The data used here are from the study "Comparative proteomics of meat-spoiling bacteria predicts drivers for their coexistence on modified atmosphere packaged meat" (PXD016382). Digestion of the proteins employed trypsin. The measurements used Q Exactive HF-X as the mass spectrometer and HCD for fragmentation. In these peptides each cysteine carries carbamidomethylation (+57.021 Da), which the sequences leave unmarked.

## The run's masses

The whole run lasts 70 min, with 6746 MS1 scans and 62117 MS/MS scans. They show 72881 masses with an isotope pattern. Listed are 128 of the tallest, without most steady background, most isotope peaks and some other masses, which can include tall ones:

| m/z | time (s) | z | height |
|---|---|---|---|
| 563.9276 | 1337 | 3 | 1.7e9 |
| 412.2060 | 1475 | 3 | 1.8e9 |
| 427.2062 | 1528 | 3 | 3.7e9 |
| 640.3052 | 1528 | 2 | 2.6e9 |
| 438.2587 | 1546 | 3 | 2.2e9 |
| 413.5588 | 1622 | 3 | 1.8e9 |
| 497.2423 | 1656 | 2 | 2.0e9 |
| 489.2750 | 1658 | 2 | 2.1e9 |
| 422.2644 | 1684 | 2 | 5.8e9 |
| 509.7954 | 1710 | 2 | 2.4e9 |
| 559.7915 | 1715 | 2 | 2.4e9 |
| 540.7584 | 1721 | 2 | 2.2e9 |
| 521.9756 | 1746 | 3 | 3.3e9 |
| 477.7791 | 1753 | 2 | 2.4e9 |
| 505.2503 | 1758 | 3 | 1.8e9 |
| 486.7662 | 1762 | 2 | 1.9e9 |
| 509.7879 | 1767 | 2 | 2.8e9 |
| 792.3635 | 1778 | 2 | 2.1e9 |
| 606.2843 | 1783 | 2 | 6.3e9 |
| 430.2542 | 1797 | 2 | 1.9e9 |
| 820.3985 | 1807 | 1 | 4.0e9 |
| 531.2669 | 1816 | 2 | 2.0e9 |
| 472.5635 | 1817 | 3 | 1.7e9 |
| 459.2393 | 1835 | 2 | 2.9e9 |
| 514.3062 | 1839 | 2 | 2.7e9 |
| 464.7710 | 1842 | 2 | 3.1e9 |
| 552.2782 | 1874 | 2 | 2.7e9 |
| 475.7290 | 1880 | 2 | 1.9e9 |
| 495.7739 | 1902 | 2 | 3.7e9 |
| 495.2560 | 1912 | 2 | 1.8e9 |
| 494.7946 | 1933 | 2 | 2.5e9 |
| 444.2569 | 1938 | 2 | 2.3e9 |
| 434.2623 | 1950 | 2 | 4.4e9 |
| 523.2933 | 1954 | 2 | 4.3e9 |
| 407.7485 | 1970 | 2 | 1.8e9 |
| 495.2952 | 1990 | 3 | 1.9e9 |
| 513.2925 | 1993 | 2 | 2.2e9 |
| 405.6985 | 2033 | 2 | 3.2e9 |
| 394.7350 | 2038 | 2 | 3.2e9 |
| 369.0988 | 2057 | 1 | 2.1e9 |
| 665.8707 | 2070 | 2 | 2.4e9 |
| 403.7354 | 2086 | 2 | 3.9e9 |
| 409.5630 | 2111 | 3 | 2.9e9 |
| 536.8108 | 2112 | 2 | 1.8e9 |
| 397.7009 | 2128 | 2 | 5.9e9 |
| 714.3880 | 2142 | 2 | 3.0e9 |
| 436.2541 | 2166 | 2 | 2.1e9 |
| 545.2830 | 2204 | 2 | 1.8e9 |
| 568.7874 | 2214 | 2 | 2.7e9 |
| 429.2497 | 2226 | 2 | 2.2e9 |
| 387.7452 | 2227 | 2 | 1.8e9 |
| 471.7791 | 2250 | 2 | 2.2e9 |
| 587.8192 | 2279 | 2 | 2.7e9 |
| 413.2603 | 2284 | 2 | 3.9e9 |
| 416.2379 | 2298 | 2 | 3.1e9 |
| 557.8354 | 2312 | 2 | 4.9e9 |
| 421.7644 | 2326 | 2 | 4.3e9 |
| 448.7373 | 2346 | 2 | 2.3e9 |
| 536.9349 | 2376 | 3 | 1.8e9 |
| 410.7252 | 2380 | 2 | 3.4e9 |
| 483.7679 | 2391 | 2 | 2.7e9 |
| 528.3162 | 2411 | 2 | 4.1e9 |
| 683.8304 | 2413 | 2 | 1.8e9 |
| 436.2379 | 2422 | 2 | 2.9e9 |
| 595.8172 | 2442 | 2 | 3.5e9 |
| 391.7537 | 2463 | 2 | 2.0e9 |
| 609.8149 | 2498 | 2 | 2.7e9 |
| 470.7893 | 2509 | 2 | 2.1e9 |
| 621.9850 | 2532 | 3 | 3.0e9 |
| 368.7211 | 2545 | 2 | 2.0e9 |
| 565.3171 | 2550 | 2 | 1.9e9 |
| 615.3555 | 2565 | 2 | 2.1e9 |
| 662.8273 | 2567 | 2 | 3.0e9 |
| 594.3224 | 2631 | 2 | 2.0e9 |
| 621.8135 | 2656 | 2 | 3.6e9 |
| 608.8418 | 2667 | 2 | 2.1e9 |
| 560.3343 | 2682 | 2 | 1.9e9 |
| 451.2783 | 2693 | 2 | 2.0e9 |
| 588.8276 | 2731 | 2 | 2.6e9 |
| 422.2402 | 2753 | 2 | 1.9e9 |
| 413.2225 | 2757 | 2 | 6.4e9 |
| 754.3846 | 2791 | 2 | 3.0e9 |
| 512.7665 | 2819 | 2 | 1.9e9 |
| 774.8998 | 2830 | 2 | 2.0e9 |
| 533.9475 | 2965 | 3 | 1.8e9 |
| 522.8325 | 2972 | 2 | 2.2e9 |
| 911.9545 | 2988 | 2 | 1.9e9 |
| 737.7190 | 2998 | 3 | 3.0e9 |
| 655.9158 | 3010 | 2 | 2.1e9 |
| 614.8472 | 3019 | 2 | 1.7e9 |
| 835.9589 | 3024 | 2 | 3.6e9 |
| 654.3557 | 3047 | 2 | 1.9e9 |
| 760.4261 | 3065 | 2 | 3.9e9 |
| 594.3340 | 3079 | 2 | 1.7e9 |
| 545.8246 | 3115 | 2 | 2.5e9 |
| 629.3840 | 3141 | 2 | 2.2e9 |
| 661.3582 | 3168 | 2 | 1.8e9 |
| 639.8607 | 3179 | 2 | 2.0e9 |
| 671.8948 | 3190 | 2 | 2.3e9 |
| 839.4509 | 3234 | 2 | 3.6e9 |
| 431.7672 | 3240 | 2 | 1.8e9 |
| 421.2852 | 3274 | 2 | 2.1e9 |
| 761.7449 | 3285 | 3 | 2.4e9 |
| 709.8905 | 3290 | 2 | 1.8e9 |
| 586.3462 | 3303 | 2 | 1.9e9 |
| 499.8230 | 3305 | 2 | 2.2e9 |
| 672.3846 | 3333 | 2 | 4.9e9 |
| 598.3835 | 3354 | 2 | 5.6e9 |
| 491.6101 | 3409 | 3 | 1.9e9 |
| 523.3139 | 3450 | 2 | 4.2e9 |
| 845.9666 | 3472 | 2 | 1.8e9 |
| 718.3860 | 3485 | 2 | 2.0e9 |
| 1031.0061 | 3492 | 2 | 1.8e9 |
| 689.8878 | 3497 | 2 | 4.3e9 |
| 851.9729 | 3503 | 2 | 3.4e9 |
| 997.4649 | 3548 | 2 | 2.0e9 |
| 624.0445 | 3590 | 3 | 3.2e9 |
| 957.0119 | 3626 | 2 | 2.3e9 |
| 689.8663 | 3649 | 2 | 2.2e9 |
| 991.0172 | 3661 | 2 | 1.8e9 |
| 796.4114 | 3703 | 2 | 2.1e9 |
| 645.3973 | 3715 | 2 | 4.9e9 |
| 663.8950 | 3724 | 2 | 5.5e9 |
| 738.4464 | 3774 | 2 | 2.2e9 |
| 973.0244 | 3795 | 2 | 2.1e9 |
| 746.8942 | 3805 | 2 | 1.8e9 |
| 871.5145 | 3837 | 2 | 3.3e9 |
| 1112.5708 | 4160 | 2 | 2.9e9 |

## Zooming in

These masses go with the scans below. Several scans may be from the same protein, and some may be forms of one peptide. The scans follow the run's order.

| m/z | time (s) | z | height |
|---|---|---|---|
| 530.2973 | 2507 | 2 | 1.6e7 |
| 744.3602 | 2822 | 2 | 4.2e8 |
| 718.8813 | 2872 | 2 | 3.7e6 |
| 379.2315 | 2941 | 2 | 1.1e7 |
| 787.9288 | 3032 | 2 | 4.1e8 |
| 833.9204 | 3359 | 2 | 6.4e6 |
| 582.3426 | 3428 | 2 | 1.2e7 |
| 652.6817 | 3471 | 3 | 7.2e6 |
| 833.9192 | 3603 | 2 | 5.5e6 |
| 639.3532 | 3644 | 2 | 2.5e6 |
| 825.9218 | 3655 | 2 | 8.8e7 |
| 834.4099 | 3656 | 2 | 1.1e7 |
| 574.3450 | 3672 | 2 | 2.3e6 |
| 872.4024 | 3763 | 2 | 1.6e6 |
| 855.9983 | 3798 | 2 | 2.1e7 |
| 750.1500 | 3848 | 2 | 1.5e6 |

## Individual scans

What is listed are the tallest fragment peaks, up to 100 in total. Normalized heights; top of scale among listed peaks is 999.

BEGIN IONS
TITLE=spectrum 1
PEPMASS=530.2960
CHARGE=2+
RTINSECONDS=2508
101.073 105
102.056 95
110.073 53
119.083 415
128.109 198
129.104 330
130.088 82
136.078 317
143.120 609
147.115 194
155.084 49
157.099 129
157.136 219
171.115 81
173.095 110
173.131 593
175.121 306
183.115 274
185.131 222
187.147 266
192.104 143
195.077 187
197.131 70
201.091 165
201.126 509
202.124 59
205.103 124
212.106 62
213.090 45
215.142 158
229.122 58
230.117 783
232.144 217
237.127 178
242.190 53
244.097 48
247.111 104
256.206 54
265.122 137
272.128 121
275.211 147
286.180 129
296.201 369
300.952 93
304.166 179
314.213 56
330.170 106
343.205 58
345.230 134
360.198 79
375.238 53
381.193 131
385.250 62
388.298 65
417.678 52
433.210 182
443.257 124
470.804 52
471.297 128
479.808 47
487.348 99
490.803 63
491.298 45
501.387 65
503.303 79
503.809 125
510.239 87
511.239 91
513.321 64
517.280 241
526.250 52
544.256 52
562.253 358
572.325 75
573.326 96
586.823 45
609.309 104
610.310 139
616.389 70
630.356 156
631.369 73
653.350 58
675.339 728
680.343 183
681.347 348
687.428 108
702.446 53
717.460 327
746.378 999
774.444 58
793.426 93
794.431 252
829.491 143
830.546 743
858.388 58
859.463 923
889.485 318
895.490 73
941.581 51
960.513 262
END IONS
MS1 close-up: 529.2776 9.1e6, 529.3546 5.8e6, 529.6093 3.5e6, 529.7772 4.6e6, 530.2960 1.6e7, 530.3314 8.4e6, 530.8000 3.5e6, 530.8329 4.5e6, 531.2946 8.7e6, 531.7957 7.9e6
Marked peaks: 102.056 (immonium E), 173.131 (a2), 175.121 (y1), 183.115 (b2-18), 201.126 (b2), 286.180 (TLA internal), 296.201 (b3-18), 304.166 (y2), 314.213 (b3), 385.250 (b4), 433.210 (y3), 562.253 (y4), 675.339 (y5), 746.378 (y6), 859.463 (y7), 960.513 (y8)
Candidate: VTLALEEER
Certainty: 99%

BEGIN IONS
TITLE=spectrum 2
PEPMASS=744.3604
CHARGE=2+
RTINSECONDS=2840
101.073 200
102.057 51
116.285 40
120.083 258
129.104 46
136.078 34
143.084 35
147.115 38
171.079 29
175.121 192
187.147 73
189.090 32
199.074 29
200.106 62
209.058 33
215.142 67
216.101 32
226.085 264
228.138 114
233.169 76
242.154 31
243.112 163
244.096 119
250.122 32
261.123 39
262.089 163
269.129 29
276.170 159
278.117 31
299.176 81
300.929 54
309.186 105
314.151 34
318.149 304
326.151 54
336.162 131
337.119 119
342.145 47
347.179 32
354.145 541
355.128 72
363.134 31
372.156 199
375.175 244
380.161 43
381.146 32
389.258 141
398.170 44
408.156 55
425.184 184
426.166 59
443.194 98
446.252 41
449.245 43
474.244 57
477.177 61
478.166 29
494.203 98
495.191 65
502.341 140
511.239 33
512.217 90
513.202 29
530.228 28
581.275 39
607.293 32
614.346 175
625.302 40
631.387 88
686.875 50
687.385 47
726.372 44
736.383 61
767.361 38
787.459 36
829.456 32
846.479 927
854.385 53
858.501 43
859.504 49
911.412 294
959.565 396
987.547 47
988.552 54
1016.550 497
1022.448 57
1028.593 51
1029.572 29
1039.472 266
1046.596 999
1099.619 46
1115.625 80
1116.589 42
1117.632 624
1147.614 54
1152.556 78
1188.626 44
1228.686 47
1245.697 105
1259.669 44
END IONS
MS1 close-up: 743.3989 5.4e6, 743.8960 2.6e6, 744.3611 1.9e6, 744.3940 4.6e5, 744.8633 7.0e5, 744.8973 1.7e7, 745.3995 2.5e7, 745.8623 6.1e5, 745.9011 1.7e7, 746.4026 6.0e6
Marked peaks: 101.073 (immonium Q), 102.057 (immonium E), 120.083 (immonium F), 136.078 (immonium Y), 171.079 (b2-18), 175.121 (y1), 189.090 (b2), 318.149 (b3-18), 336.162 (b3), 449.245 (b4), 511.239 (y8-18^2), 581.275 (y4), 767.361 (y5), 854.385 (y6), 911.412 (y7), 1022.448 (y8-17), 1039.472 (y8), 1152.556 (y9)
Candidate: STFIQGSWNYER
Certainty: 90%

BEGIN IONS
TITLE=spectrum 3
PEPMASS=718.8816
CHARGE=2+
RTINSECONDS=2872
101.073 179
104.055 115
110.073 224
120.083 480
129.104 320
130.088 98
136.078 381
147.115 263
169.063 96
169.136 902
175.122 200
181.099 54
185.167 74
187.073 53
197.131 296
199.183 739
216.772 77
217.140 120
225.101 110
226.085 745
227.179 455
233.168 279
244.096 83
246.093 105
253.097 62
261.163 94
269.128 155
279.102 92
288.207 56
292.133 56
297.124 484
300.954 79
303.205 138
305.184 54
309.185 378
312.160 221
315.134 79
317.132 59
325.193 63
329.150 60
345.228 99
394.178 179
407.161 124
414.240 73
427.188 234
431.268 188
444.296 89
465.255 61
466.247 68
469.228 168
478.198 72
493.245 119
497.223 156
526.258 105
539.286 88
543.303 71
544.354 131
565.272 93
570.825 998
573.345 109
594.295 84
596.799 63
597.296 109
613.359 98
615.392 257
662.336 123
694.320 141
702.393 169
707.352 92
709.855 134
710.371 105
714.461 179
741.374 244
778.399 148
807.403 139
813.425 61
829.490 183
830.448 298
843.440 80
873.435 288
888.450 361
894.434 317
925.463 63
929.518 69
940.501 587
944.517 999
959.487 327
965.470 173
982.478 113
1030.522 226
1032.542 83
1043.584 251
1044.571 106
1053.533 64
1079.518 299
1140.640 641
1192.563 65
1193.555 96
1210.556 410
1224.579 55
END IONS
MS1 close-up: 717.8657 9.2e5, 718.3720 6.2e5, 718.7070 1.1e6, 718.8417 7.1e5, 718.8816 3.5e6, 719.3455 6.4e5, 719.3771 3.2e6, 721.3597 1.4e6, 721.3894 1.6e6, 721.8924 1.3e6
Marked peaks: 101.073 (immonium Q), 129.104 (y1-18), 130.088 (y1-17), 147.115 (y1), 169.063 (b2), 226.085 (b3), 269.128 (a4), 297.124 (b4), 303.205 (y3), 312.160 (PVD internal), 325.193 (GAPV internal), 394.178 (b5), 414.240 (y4-17), 427.188 (PVDD internal), 431.268 (y4), 465.255 (a6), 493.245 (b6), 526.258 (PVDDV internal), 544.354 (y5), 570.825 (y11^2), 597.296 (PVDDVA internal), 615.392 (y6), 710.371 (parent-17^2), 714.461 (y7), 829.490 (y8), 944.517 (y9), 1043.584 (y10), 1140.640 (y11)
Candidate: AN[Ammonia-loss]GAPVDDVAIQGVK
Certainty: 70%

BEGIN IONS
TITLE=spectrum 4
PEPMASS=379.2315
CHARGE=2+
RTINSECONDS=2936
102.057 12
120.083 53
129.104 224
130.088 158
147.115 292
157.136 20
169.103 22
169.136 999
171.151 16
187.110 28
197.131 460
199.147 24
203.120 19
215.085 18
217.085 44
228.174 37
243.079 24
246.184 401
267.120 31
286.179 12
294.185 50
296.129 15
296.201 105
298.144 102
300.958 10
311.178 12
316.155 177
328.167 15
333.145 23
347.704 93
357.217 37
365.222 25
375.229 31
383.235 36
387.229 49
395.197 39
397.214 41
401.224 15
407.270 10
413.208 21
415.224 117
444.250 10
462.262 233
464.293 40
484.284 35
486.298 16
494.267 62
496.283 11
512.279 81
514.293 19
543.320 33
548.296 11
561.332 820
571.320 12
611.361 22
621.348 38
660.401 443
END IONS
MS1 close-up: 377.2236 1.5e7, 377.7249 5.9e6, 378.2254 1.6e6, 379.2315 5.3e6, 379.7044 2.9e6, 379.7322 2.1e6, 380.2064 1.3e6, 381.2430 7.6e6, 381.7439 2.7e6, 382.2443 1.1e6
Marked peaks: 102.057 (immonium E), 129.104 (y1-18), 130.088 (y1-17), 147.115 (y1), 169.136 (a2), 171.151 (VV-28 internal), 187.110 (VS internal), 197.131 (b2), 199.147 (VV internal), 217.085 (SE internal), 228.174 (y2-18), 246.184 (y2), 286.179 (VVS internal), 296.201 (b3), 298.144 (VSE-18 internal), 316.155 (VSE internal), 357.217 (y3-18), 365.222 (b4-18), 375.229 (y3), 383.235 (b4), 415.224 (VVSE internal), 444.250 (y4-18), 462.262 (y4), 484.284 (a5), 494.267 (b5-18), 512.279 (b5), 543.320 (y5-18), 561.332 (y5), 660.401 (y6)
Candidate: PVVSEVK
Certainty: 99%

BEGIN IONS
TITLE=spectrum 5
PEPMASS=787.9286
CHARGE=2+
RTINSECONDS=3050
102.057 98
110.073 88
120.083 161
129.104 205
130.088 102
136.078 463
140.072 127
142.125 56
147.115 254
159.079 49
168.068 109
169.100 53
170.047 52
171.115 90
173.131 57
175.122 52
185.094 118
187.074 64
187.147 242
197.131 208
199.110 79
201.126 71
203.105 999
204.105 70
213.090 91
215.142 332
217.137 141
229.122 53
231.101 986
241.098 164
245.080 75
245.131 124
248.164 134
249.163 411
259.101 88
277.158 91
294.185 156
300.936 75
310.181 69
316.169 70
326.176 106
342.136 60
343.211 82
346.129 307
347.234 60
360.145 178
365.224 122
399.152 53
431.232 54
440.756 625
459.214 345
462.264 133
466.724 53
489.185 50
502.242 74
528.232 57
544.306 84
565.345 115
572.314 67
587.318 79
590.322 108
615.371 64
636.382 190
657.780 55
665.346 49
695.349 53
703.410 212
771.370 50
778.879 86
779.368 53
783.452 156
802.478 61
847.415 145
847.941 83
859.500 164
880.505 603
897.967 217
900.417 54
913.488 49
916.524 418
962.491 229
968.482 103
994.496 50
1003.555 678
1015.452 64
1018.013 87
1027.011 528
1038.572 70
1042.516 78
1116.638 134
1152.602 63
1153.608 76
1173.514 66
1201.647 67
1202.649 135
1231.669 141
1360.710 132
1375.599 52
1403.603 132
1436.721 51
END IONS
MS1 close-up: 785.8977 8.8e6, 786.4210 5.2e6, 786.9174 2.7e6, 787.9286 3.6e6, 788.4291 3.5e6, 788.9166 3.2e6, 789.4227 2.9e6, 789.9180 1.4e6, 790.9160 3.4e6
Marked peaks: 102.057 (immonium E), 129.104 (y1-18), 130.088 (y1-17), 147.115 (y1), 187.147 (a2), 197.131 (b2-18), 215.142 (b2), 248.164 (y2), 326.176 (b3-18), 346.129 (TED internal), 347.234 (y3), 459.214 (b4), 462.264 (y4), 572.314 (y5-18), 590.322 (y5), 703.410 (y6), 802.478 (y7), 859.500 (y8), 916.524 (y9), 1003.555 (y10), 1116.638 (y11), 1231.669 (y12), 1360.710 (y13)
Candidate: ITEDLSGGVLQDVTK
Certainty: 99%

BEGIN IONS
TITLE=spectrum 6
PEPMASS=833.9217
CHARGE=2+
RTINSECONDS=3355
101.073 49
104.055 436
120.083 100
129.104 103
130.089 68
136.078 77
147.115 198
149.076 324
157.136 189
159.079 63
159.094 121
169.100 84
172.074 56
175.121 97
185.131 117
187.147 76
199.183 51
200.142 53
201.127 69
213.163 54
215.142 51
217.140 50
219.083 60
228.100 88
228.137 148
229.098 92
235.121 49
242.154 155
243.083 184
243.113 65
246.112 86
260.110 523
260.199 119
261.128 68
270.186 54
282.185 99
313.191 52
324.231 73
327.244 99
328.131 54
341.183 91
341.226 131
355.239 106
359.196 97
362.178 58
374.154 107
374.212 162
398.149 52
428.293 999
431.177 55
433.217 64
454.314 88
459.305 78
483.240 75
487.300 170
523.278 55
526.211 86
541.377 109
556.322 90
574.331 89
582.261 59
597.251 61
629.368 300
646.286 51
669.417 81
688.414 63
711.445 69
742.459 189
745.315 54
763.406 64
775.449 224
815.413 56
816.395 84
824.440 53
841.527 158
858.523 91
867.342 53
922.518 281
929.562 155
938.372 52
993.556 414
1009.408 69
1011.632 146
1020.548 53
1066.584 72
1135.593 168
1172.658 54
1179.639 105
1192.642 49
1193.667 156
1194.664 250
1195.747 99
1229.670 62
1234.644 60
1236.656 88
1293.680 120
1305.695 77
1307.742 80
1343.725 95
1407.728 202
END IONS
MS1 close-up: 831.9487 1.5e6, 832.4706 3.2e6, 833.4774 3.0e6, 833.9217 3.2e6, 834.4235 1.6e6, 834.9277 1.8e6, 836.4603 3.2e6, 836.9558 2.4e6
Marked peaks: 101.073 (immonium Q), 104.055 (immonium M), 120.083 (immonium F), 129.104 (y1-18), 130.089 (y1-17), 147.115 (y1), 159.094 (immonium W), 229.098 (NGG internal), 243.083 (b2-17), 260.110 (b2), 260.199 (y2), 282.185 (IPA internal), 374.154 (b3), 428.293 (y4), 431.177 (b4), 541.377 (y5), 688.414 (y6), 711.445 (y7-64), 745.315 (b7), 775.449 (y7), 858.523 (y8-64), 922.518 (y8), 929.562 (y9-64), 993.556 (y9), 1172.658 (y11-64), 1179.639 (y10), 1236.656 (y11), 1293.680 (y12), 1343.725 (y13-64), 1407.728 (y13)
Candidate: MQNGGWAFSM[Oxidation]IPAIK
Certainty: 99%

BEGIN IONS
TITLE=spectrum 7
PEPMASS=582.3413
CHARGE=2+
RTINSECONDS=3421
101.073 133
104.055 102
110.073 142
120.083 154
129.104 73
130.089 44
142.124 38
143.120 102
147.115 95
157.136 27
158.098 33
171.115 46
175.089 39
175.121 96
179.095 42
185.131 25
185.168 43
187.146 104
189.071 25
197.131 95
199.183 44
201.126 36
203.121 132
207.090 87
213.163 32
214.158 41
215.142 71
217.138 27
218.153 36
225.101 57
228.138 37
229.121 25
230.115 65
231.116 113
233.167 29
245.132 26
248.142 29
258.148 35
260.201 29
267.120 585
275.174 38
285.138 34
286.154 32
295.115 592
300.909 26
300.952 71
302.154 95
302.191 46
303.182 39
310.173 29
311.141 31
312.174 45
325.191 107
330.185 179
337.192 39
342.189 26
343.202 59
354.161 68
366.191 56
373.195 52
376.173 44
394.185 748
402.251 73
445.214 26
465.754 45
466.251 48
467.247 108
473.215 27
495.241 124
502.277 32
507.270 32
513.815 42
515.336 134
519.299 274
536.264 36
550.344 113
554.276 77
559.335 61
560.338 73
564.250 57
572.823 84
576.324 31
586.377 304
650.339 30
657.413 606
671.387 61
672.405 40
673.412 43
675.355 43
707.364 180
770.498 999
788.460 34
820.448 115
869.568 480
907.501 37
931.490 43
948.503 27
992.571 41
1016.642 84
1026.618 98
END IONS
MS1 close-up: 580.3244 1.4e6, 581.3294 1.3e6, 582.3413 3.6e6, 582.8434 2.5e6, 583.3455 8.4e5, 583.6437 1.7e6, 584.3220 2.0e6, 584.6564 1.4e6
Marked peaks: 101.073 (immonium Q), 104.055 (immonium M), 120.083 (immonium F), 157.136 (LA-28 internal), 175.121 (y1), 185.131 (LA internal), 185.168 (VL-28 internal), 213.163 (VL internal), 228.138 (VQ internal), 231.116 (b2-64), 267.120 (a2), 286.154 (y2-17), 295.115 (b2), 303.182 (y2), 330.185 (b3-64), 366.191 (a3), 376.173 (b3-18), 394.185 (b3), 402.251 (y3), 507.270 (b4), 515.336 (y4), 550.344 (parent-64^2), 586.377 (y5), 657.413 (y6), 770.498 (y7), 869.568 (y8), 1016.642 (y9)
Candidate: M[Oxidation]FVLAALVQR
Certainty: 99%

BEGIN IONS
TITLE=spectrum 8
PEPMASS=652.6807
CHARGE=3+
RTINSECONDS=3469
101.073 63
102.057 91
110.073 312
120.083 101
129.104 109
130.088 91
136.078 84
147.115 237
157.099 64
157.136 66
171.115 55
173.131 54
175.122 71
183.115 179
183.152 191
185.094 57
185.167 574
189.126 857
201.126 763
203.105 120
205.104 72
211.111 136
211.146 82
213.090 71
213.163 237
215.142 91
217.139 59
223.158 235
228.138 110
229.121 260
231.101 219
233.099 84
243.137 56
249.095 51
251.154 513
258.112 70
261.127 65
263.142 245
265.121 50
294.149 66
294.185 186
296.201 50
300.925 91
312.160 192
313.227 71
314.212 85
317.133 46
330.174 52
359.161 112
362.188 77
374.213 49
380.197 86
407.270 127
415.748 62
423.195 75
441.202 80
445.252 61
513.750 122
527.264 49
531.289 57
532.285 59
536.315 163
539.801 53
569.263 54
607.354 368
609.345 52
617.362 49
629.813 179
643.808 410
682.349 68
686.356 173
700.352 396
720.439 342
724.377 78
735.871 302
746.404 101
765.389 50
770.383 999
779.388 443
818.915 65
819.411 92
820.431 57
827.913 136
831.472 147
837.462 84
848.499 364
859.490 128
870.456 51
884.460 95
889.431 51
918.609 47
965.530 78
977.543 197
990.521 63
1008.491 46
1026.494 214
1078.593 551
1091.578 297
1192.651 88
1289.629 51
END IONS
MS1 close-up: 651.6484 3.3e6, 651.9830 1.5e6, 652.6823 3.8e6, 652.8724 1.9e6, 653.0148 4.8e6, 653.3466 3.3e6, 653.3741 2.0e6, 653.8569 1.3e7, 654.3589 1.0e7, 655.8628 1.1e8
Marked peaks: 102.057 (immonium E), 110.073 (immonium H), 120.083 (immonium F), 136.078 (immonium Y), 171.115 (y2-18), 189.126 (y2), 223.158 (a2), 251.154 (b2), 362.188 (b3-18), 374.213 (PYI internal), 380.197 (b3), 445.252 (PYIA internal), 513.750 (b8^2), 527.264 (b4), 532.285 (PYIAS internal), 643.808 (b10^2), 700.352 (b11^2), 735.871 (b12^2), 770.383 (b13-18^2), 779.388 (b13^2), 818.915 (b14-18^2), 819.411 (b14-18^2+i), 827.913 (b14^2), 884.460 (b15^2), 889.431 (b7), 1008.491 (b8-18), 1026.494 (b8)
Candidate: HLEFFNTHPYIASPILG
Certainty: 99%

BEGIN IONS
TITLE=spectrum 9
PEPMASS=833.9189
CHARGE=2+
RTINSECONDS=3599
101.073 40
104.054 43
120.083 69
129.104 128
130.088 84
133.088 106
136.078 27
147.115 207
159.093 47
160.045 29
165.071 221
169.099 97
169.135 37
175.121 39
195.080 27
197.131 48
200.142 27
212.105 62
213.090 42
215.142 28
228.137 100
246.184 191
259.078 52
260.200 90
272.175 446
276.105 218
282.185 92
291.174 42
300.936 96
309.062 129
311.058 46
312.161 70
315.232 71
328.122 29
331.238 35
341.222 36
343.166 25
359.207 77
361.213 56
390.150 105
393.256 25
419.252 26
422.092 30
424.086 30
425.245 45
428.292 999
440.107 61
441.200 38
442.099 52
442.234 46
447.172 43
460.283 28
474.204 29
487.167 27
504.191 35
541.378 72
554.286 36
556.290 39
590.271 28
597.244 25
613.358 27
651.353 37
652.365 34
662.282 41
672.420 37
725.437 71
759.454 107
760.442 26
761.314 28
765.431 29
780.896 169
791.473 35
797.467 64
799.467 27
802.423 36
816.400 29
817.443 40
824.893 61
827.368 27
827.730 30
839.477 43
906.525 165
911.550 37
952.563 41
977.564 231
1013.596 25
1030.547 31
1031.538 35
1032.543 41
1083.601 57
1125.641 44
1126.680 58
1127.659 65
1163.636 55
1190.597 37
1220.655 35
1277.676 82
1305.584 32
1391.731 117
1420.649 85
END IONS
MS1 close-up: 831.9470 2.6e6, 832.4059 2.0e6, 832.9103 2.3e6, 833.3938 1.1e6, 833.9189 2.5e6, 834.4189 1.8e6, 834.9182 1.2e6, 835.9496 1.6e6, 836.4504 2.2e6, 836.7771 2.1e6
Same precursor as scan 6, but 4 min later. A modification may sit on another residue here, which would move the fragments between the two sites. Shared peaks include that scan's y1, y2, y4 and y5.
Marked peaks: 101.073 (immonium Q), 104.054 (immonium M), 120.083 (immonium F), 129.104 (y1-18), 130.088 (y1-17), 147.115 (y1), 159.093 (immonium W), 169.099 (PA internal), 212.105 (b2-64), 259.078 (b2-17), 260.200 (y2), 276.105 (b2), 282.185 (IPA internal), 331.238 (y3), 390.150 (b3), 428.292 (y4), 447.172 (b4), 487.167 (b5-17), 504.191 (b5), 541.378 (y5), 672.420 (y6), 759.454 (y7), 761.314 (b7), 906.525 (y8), 977.564 (y9), 1163.636 (y10), 1220.655 (y11), 1277.676 (y12), 1391.731 (y13)
Candidate: M[Oxidation]QNGGWAFSMIPAIK
Certainty: 99%

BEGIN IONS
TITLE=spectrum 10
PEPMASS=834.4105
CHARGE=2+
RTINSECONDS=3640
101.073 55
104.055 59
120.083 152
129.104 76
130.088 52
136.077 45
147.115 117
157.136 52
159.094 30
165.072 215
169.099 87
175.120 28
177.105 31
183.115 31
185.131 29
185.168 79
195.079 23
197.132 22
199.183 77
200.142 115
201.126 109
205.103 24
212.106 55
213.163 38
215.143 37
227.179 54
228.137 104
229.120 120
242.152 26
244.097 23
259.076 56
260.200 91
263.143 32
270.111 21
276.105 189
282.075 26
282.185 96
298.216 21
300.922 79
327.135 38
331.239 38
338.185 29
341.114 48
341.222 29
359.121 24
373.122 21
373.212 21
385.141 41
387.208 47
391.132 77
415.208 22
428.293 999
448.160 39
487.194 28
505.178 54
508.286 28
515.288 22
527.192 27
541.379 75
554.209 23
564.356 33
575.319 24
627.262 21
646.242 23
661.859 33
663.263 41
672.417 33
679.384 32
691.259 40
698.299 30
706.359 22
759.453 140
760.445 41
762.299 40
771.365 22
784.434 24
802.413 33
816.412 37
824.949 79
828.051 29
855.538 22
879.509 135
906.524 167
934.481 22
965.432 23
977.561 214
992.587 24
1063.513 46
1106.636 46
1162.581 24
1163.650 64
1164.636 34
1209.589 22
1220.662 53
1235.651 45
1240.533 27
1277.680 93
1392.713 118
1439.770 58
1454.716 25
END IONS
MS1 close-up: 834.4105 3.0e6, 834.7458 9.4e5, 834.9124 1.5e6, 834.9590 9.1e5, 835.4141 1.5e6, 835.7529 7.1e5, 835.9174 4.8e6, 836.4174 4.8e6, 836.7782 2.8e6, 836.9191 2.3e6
Compared with scan 6, the neutral mass is about 0.98 Da heavier. Recurring here: that scan's y1, y2, y4 and y5.
Marked peaks: 101.073 (immonium Q), 104.055 (immonium M), 120.083 (immonium F), 129.104 (y1-18), 130.088 (y1-17), 147.115 (y1), 157.136 (AI-28 internal), 159.094 (immonium W), 169.099 (PA internal), 185.131 (AI internal), 212.106 (b2-64), 244.097 (QN[Deamidated] internal), 259.076 (b2-17), 260.200 (y2), 276.105 (b2), 282.185 (IPA internal), 327.135 (b3-64), 331.239 (y3), 373.122 (b3-18), 391.132 (b3), 428.293 (y4), 448.160 (b4), 505.178 (b5), 541.379 (y5), 627.262 (b6-64), 663.263 (a6), 672.417 (y6), 691.259 (b6), 698.299 (b7-64), 759.453 (y7), 762.299 (b7), 802.413 (parent-64^2), 906.524 (y8), 977.561 (y9), 1163.650 (y10), 1220.662 (y11), 1240.533 (b11), 1277.680 (y12), 1392.713 (y13)
Candidate: M[Oxidation]QN[Deamidated]GGWAFSMIPAIK
Certainty: 99%

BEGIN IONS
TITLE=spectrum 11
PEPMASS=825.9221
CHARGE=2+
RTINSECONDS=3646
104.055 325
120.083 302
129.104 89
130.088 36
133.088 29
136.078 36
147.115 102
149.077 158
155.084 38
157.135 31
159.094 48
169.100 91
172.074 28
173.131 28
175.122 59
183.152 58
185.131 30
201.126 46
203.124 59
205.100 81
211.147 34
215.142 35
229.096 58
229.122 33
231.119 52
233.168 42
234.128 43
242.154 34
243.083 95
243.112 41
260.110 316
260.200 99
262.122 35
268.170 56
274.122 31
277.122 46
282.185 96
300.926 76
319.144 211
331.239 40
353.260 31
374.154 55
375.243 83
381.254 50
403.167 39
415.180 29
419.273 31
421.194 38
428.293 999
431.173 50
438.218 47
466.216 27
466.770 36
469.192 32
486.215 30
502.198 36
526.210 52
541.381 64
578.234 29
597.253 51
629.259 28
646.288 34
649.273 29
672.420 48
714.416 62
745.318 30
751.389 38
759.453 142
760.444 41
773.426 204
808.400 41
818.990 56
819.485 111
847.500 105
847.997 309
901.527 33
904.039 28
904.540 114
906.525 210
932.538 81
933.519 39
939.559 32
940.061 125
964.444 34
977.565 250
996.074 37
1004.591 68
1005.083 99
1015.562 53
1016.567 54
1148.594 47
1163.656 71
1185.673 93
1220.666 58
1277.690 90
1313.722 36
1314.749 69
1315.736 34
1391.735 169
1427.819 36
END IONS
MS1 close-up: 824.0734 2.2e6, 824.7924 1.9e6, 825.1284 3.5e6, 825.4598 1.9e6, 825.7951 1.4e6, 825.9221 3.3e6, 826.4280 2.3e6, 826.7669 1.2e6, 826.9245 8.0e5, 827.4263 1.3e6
Against scan 9, the neutral mass is about 15.99 Da lighter. Recurring here: scan 9's y5, y6, y7, y8, y9, y11, y12 and y13. Moved by the same mass: that scan's b2 to 260.110, b3 to 374.154, b4 to 431.173, b7 to 745.318.
Marked peaks: 104.055 (immonium M), 120.083 (immonium F), 129.104 (y1-18), 130.088 (y1-17), 147.115 (y1), 157.135 (AI-28 internal), 159.094 (immonium W), 169.100 (PA internal), 172.074 (NG internal), 183.152 (IP-28 internal), 185.131 (AI internal), 211.147 (IP internal), 229.096 (NGG internal), 243.083 (b2-17), 243.112 (QN internal), 260.110 (b2), 260.200 (y2), 282.185 (IPA internal), 331.239 (y3), 374.154 (b3), 415.180 (NGGW internal), 428.293 (y4), 431.173 (b4), 541.381 (y5), 672.420 (y6), 745.318 (b7), 751.389 (y14-18^2), 759.453 (y7), 906.525 (y8), 977.565 (y9), 1220.666 (y11), 1277.690 (y12), 1391.735 (y13)
Candidate: MQNGGWAFSMIPAIK
Certainty: 99%
Probable second peptide in the scan: FGNFEAIGPILQGLNKPVSDLSR, 3+, precursor 824.79. Ions: 175.122 (y1), 205.100 (b2), 319.144 (b3), 375.243 (y3), 466.216 (b4), 773.426 (y7), 901.527 (y8), 1015.562 (y9), 1185.673 (y11)

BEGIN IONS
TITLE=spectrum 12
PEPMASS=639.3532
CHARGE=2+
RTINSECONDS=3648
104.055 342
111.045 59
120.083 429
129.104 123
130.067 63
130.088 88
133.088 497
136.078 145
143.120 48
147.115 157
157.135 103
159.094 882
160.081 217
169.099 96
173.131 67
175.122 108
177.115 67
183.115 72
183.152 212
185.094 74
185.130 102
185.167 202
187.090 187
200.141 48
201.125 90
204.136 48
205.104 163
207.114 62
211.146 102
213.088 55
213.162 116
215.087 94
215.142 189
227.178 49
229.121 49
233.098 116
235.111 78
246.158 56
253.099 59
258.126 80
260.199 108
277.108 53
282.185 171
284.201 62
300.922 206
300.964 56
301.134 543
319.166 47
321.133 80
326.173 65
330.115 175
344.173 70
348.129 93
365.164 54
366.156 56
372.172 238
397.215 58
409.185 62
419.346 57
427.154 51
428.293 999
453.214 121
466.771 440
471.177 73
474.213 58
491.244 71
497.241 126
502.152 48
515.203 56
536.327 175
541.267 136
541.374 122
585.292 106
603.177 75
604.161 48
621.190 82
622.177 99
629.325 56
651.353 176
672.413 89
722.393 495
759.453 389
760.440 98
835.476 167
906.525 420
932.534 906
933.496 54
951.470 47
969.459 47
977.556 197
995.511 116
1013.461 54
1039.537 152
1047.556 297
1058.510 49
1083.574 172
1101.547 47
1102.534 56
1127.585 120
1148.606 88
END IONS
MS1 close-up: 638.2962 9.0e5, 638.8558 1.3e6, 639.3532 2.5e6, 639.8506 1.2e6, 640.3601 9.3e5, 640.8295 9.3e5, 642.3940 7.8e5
Relative to scan 11, the neutral mass is about 373.14 Da lighter. Recurring here: scan 11's y1, y2, y4, y5, y6, y7, y8 and y9. Moved by the same mass: that scan's b7 to 372.172 (b4 here).
Marked peaks: 104.055 (immonium M), 120.083 (immonium F), 129.104 (y1-18), 130.088 (y1-17), 147.115 (y1), 159.094 (immonium W), 260.199 (y2), 282.185 (IPA internal), 301.134 (b3), 366.156 (FSM internal), 372.172 (b4), 428.293 (y4), 541.374 (y5), 672.413 (y6), 759.453 (y7), 906.525 (y8), 977.556 (y9)
Candidate: GGWAFSMIPAIK
Certainty: 90%

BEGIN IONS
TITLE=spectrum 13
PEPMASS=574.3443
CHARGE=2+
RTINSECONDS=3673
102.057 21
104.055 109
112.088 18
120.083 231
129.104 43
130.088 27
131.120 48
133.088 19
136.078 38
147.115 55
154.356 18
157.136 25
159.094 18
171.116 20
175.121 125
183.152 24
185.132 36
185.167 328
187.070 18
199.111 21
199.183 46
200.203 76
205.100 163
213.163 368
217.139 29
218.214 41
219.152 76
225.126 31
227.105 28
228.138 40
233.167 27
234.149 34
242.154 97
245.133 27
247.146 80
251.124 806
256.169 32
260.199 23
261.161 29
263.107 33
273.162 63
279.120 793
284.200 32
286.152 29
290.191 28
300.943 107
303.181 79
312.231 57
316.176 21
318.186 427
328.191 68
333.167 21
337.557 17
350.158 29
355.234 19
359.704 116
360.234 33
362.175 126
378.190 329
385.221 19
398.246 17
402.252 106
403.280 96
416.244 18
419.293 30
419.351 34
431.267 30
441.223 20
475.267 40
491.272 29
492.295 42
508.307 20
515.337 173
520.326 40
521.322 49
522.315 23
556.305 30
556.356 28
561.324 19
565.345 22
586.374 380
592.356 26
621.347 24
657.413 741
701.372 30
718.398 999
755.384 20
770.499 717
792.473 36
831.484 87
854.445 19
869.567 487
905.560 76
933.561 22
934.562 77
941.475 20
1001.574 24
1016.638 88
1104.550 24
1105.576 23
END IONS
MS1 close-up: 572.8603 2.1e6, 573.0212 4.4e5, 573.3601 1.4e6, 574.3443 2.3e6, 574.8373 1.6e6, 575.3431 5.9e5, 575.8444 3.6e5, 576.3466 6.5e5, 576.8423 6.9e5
Against scan 7, this peptide measures about 15.99 Da lighter. The peaks in common include that scan's y2, y3, y4, y5, y6, y7, y8 and y9. Moved by the same mass: that scan's b2 to 279.120, b3 to 378.190, b4 to 491.272.
Marked peaks: 104.055 (immonium M), 112.088 (immonium R-17), 120.083 (immonium F), 157.136 (LA-28 internal), 175.121 (y1), 185.132 (LA internal), 185.167 (VL-28 internal), 213.163 (VL internal), 219.152 (FV-28 internal), 228.138 (VQ internal), 247.146 (FV internal), 251.124 (a2), 256.169 (LAA internal), 279.120 (b2), 284.200 (VLA internal), 286.152 (y2-17), 303.181 (y2), 360.234 (FVL internal), 378.190 (b3), 385.221 (y3-17), 402.252 (y3), 491.272 (b4), 515.337 (y4), 586.374 (y5), 657.413 (y6), 770.499 (y7), 869.567 (y8), 1016.638 (y9)
Candidate: MFVLAALVQR
Certainty: 99%

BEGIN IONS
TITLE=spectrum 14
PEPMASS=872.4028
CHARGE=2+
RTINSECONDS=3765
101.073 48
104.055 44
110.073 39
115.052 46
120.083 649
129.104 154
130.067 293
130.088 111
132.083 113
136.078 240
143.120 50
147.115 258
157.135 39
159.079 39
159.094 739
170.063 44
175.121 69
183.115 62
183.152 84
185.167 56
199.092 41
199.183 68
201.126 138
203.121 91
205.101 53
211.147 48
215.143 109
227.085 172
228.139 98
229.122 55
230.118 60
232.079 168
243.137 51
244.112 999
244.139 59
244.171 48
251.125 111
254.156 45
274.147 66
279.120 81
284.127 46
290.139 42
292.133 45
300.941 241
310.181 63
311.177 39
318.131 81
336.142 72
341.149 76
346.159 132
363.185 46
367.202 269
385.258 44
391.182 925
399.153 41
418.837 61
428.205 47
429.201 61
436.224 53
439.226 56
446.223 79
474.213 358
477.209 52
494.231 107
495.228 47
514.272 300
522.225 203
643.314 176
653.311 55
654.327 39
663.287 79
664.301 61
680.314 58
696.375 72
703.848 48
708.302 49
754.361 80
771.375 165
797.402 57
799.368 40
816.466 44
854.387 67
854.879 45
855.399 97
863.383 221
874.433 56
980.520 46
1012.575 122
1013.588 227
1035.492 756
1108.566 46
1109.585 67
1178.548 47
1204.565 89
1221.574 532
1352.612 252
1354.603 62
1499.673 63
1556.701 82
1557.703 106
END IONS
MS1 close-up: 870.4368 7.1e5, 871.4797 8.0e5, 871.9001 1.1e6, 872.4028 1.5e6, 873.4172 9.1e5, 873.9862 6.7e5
Marked peaks: 101.073 (immonium Q), 104.055 (immonium M), 120.083 (immonium F), 129.104 (y1-18), 130.088 (y1-17), 136.078 (immonium Y), 147.115 (y1), 159.094 (immonium W), 205.101 (GF internal), 230.118 (TQ internal), 244.112 (b2), 251.125 (FM-28 internal), 279.120 (FM internal), 310.181 (y2), 318.131 (MW internal), 336.142 (GFM internal), 363.185 (a3), 367.202 (y3), 391.182 (b3), 428.205 (y7-17^2), 494.231 (a4), 514.272 (y4), 522.225 (b4), 643.314 (y5), 680.314 (a5), 708.302 (b5), 754.361 (y6-17), 771.375 (y6), 855.399 (y7-17), 863.383 (parent-17^2), 1035.492 (y8), 1221.574 (y9), 1352.612 (y10), 1499.673 (y11), 1556.701 (y12), 1557.703 (y12+i)
Candidate: WGFMWYTQEFGYK via the M+1 peak
Certainty: 99%

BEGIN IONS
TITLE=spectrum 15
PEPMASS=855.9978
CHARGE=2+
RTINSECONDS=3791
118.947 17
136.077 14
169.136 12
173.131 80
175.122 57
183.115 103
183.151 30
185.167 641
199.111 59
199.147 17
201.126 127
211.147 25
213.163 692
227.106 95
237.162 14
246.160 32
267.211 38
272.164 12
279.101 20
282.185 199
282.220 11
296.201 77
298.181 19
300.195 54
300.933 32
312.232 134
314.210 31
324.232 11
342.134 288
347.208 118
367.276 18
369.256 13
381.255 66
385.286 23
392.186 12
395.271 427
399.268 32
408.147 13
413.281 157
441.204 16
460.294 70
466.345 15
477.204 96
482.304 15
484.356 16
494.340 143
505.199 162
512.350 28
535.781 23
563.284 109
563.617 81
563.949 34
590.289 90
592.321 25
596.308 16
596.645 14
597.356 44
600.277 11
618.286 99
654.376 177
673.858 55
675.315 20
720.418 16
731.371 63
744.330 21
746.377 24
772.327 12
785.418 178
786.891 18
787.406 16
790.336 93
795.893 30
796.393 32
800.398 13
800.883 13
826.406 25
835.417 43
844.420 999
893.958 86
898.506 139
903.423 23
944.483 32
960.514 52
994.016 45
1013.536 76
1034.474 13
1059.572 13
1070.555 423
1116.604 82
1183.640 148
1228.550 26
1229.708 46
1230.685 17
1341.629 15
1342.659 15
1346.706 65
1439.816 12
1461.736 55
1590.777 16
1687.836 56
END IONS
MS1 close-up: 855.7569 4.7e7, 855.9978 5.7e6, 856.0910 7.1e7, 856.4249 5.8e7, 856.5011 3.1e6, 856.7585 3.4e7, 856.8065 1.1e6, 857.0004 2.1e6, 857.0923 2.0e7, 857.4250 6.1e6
Against scan 1, the neutral mass is about 651.40 Da heavier. The peaks in common include that scan's y1, y6 and y8.
Marked peaks: 175.122 (y1), 272.164 (b3), 482.304 (b5), 720.418 (y13^2), 746.377 (y6), 960.514 (y8), 1059.572 (y9), 1116.604 (y10)
Candidate: IASPILGVTLALEEER
Certainty: 55%

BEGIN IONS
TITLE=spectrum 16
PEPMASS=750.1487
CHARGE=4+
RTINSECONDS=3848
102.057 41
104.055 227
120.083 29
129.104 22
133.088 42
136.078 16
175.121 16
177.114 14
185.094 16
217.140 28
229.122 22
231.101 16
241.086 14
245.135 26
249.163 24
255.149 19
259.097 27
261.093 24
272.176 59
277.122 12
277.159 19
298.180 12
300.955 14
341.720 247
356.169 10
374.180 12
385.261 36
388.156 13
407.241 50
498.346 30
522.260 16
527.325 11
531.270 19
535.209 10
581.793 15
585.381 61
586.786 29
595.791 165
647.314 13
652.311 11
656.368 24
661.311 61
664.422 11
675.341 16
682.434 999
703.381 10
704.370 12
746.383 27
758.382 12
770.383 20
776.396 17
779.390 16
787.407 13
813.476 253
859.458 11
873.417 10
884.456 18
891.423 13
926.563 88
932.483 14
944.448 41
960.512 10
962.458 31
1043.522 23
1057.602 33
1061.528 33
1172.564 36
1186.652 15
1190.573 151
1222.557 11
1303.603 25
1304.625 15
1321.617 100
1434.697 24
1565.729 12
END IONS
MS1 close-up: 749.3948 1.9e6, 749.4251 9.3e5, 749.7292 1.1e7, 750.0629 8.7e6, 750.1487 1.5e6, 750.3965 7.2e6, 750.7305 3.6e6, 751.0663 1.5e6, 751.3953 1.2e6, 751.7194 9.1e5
Marked peaks: 102.057 (immonium E), 120.083 (immonium F), 136.078 (immonium Y), 175.121 (y1), 675.341 (y5), 703.381 (y19^3), 746.383 (y6), 770.383 (b13-18^2), 779.390 (b13^2), 859.458 (y7), 884.456 (b15^2), 932.483 (b16-17^2), 960.512 (y8)
Candidate: HLEFFNTHPYIASPILGVTLALEEER via the M+1 peak
Certainty: 55%

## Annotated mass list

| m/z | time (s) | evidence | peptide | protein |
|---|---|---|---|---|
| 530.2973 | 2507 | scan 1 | VTLALEEER | PTS system mannose/fructose/sorbose family transporter subunit IID (A0AAW8RFJ0) |
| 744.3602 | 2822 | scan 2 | STFIQGSWNYER | PTS system mannose/fructose/sorbose family transporter subunit IID (A0AAW8RFJ0) |
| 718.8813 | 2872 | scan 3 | AN[Ammonia-loss]GAPVDDVAIQGVK (uncertain) | PTS system mannose/fructose/sorbose family transporter subunit IID (A0AAW8RFJ0), if the peptide is right |
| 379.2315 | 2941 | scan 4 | PVVSEVK | PTS system mannose/fructose/sorbose family transporter subunit IID (A0AAW8RFJ0) |
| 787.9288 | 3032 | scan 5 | ITEDLSGGVLQDVTK | PTS system mannose/fructose/sorbose family transporter subunit IID (A0AAW8RFJ0) |
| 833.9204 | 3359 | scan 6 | MQNGGWAFSM[Oxidation]IPAIK | PTS system mannose/fructose/sorbose family transporter subunit IID (A0AAW8RFJ0) |
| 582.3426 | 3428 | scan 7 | M[Oxidation]FVLAALVQR | PTS system mannose/fructose/sorbose family transporter subunit IID (A0AAW8RFJ0) |
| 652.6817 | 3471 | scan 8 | HLEFFNTHPYIASPILG | PTS system mannose/fructose/sorbose family transporter subunit IID (A0AAW8RFJ0) |
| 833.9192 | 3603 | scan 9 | M[Oxidation]QNGGWAFSMIPAIK | PTS system mannose/fructose/sorbose family transporter subunit IID (A0AAW8RFJ0) |
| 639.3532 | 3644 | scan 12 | GGWAFSMIPAIK | PTS system mannose/fructose/sorbose family transporter subunit IID (A0AAW8RFJ0) |
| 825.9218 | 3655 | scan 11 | MQNGGWAFSMIPAIK | PTS system mannose/fructose/sorbose family transporter subunit IID (A0AAW8RFJ0) |
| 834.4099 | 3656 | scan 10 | M[Oxidation]QN[Deamidated]GGWAFSMIPAIK | PTS system mannose/fructose/sorbose family transporter subunit IID (A0AAW8RFJ0) |
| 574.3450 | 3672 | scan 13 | MFVLAALVQR | PTS system mannose/fructose/sorbose family transporter subunit IID (A0AAW8RFJ0) |
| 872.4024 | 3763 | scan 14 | WGFMWYTQEFGYK via the M+1 peak | PTS system mannose/fructose/sorbose family transporter subunit IID (A0AAW8RFJ0) |
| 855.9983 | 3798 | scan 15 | IASPILGVTLALEEER (uncertain) | PTS system mannose/fructose/sorbose family transporter subunit IID (A0AAW8RFJ0), if the peptide is right |
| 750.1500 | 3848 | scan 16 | HLEFFNTHPYIASPILGVTLALEEER via the M+1 peak (uncertain) | PTS system mannose/fructose/sorbose family transporter subunit IID (A0AAW8RFJ0), if the peptide is right |

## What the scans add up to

- Scans 1, 2, 4, 5, 6, 7, 8, 9, 10, 11, 12, 13 and 14: 9 peptides of PTS system mannose/fructose/sorbose family transporter subunit IID (MX635_12645, A0AAW8RFJ0). These scans cover residues 21-47, 63-88, 154-166, 171-185, 192-201 and 209-215 of its 305 residues. Scans 3, 15 and 16 may belong here too.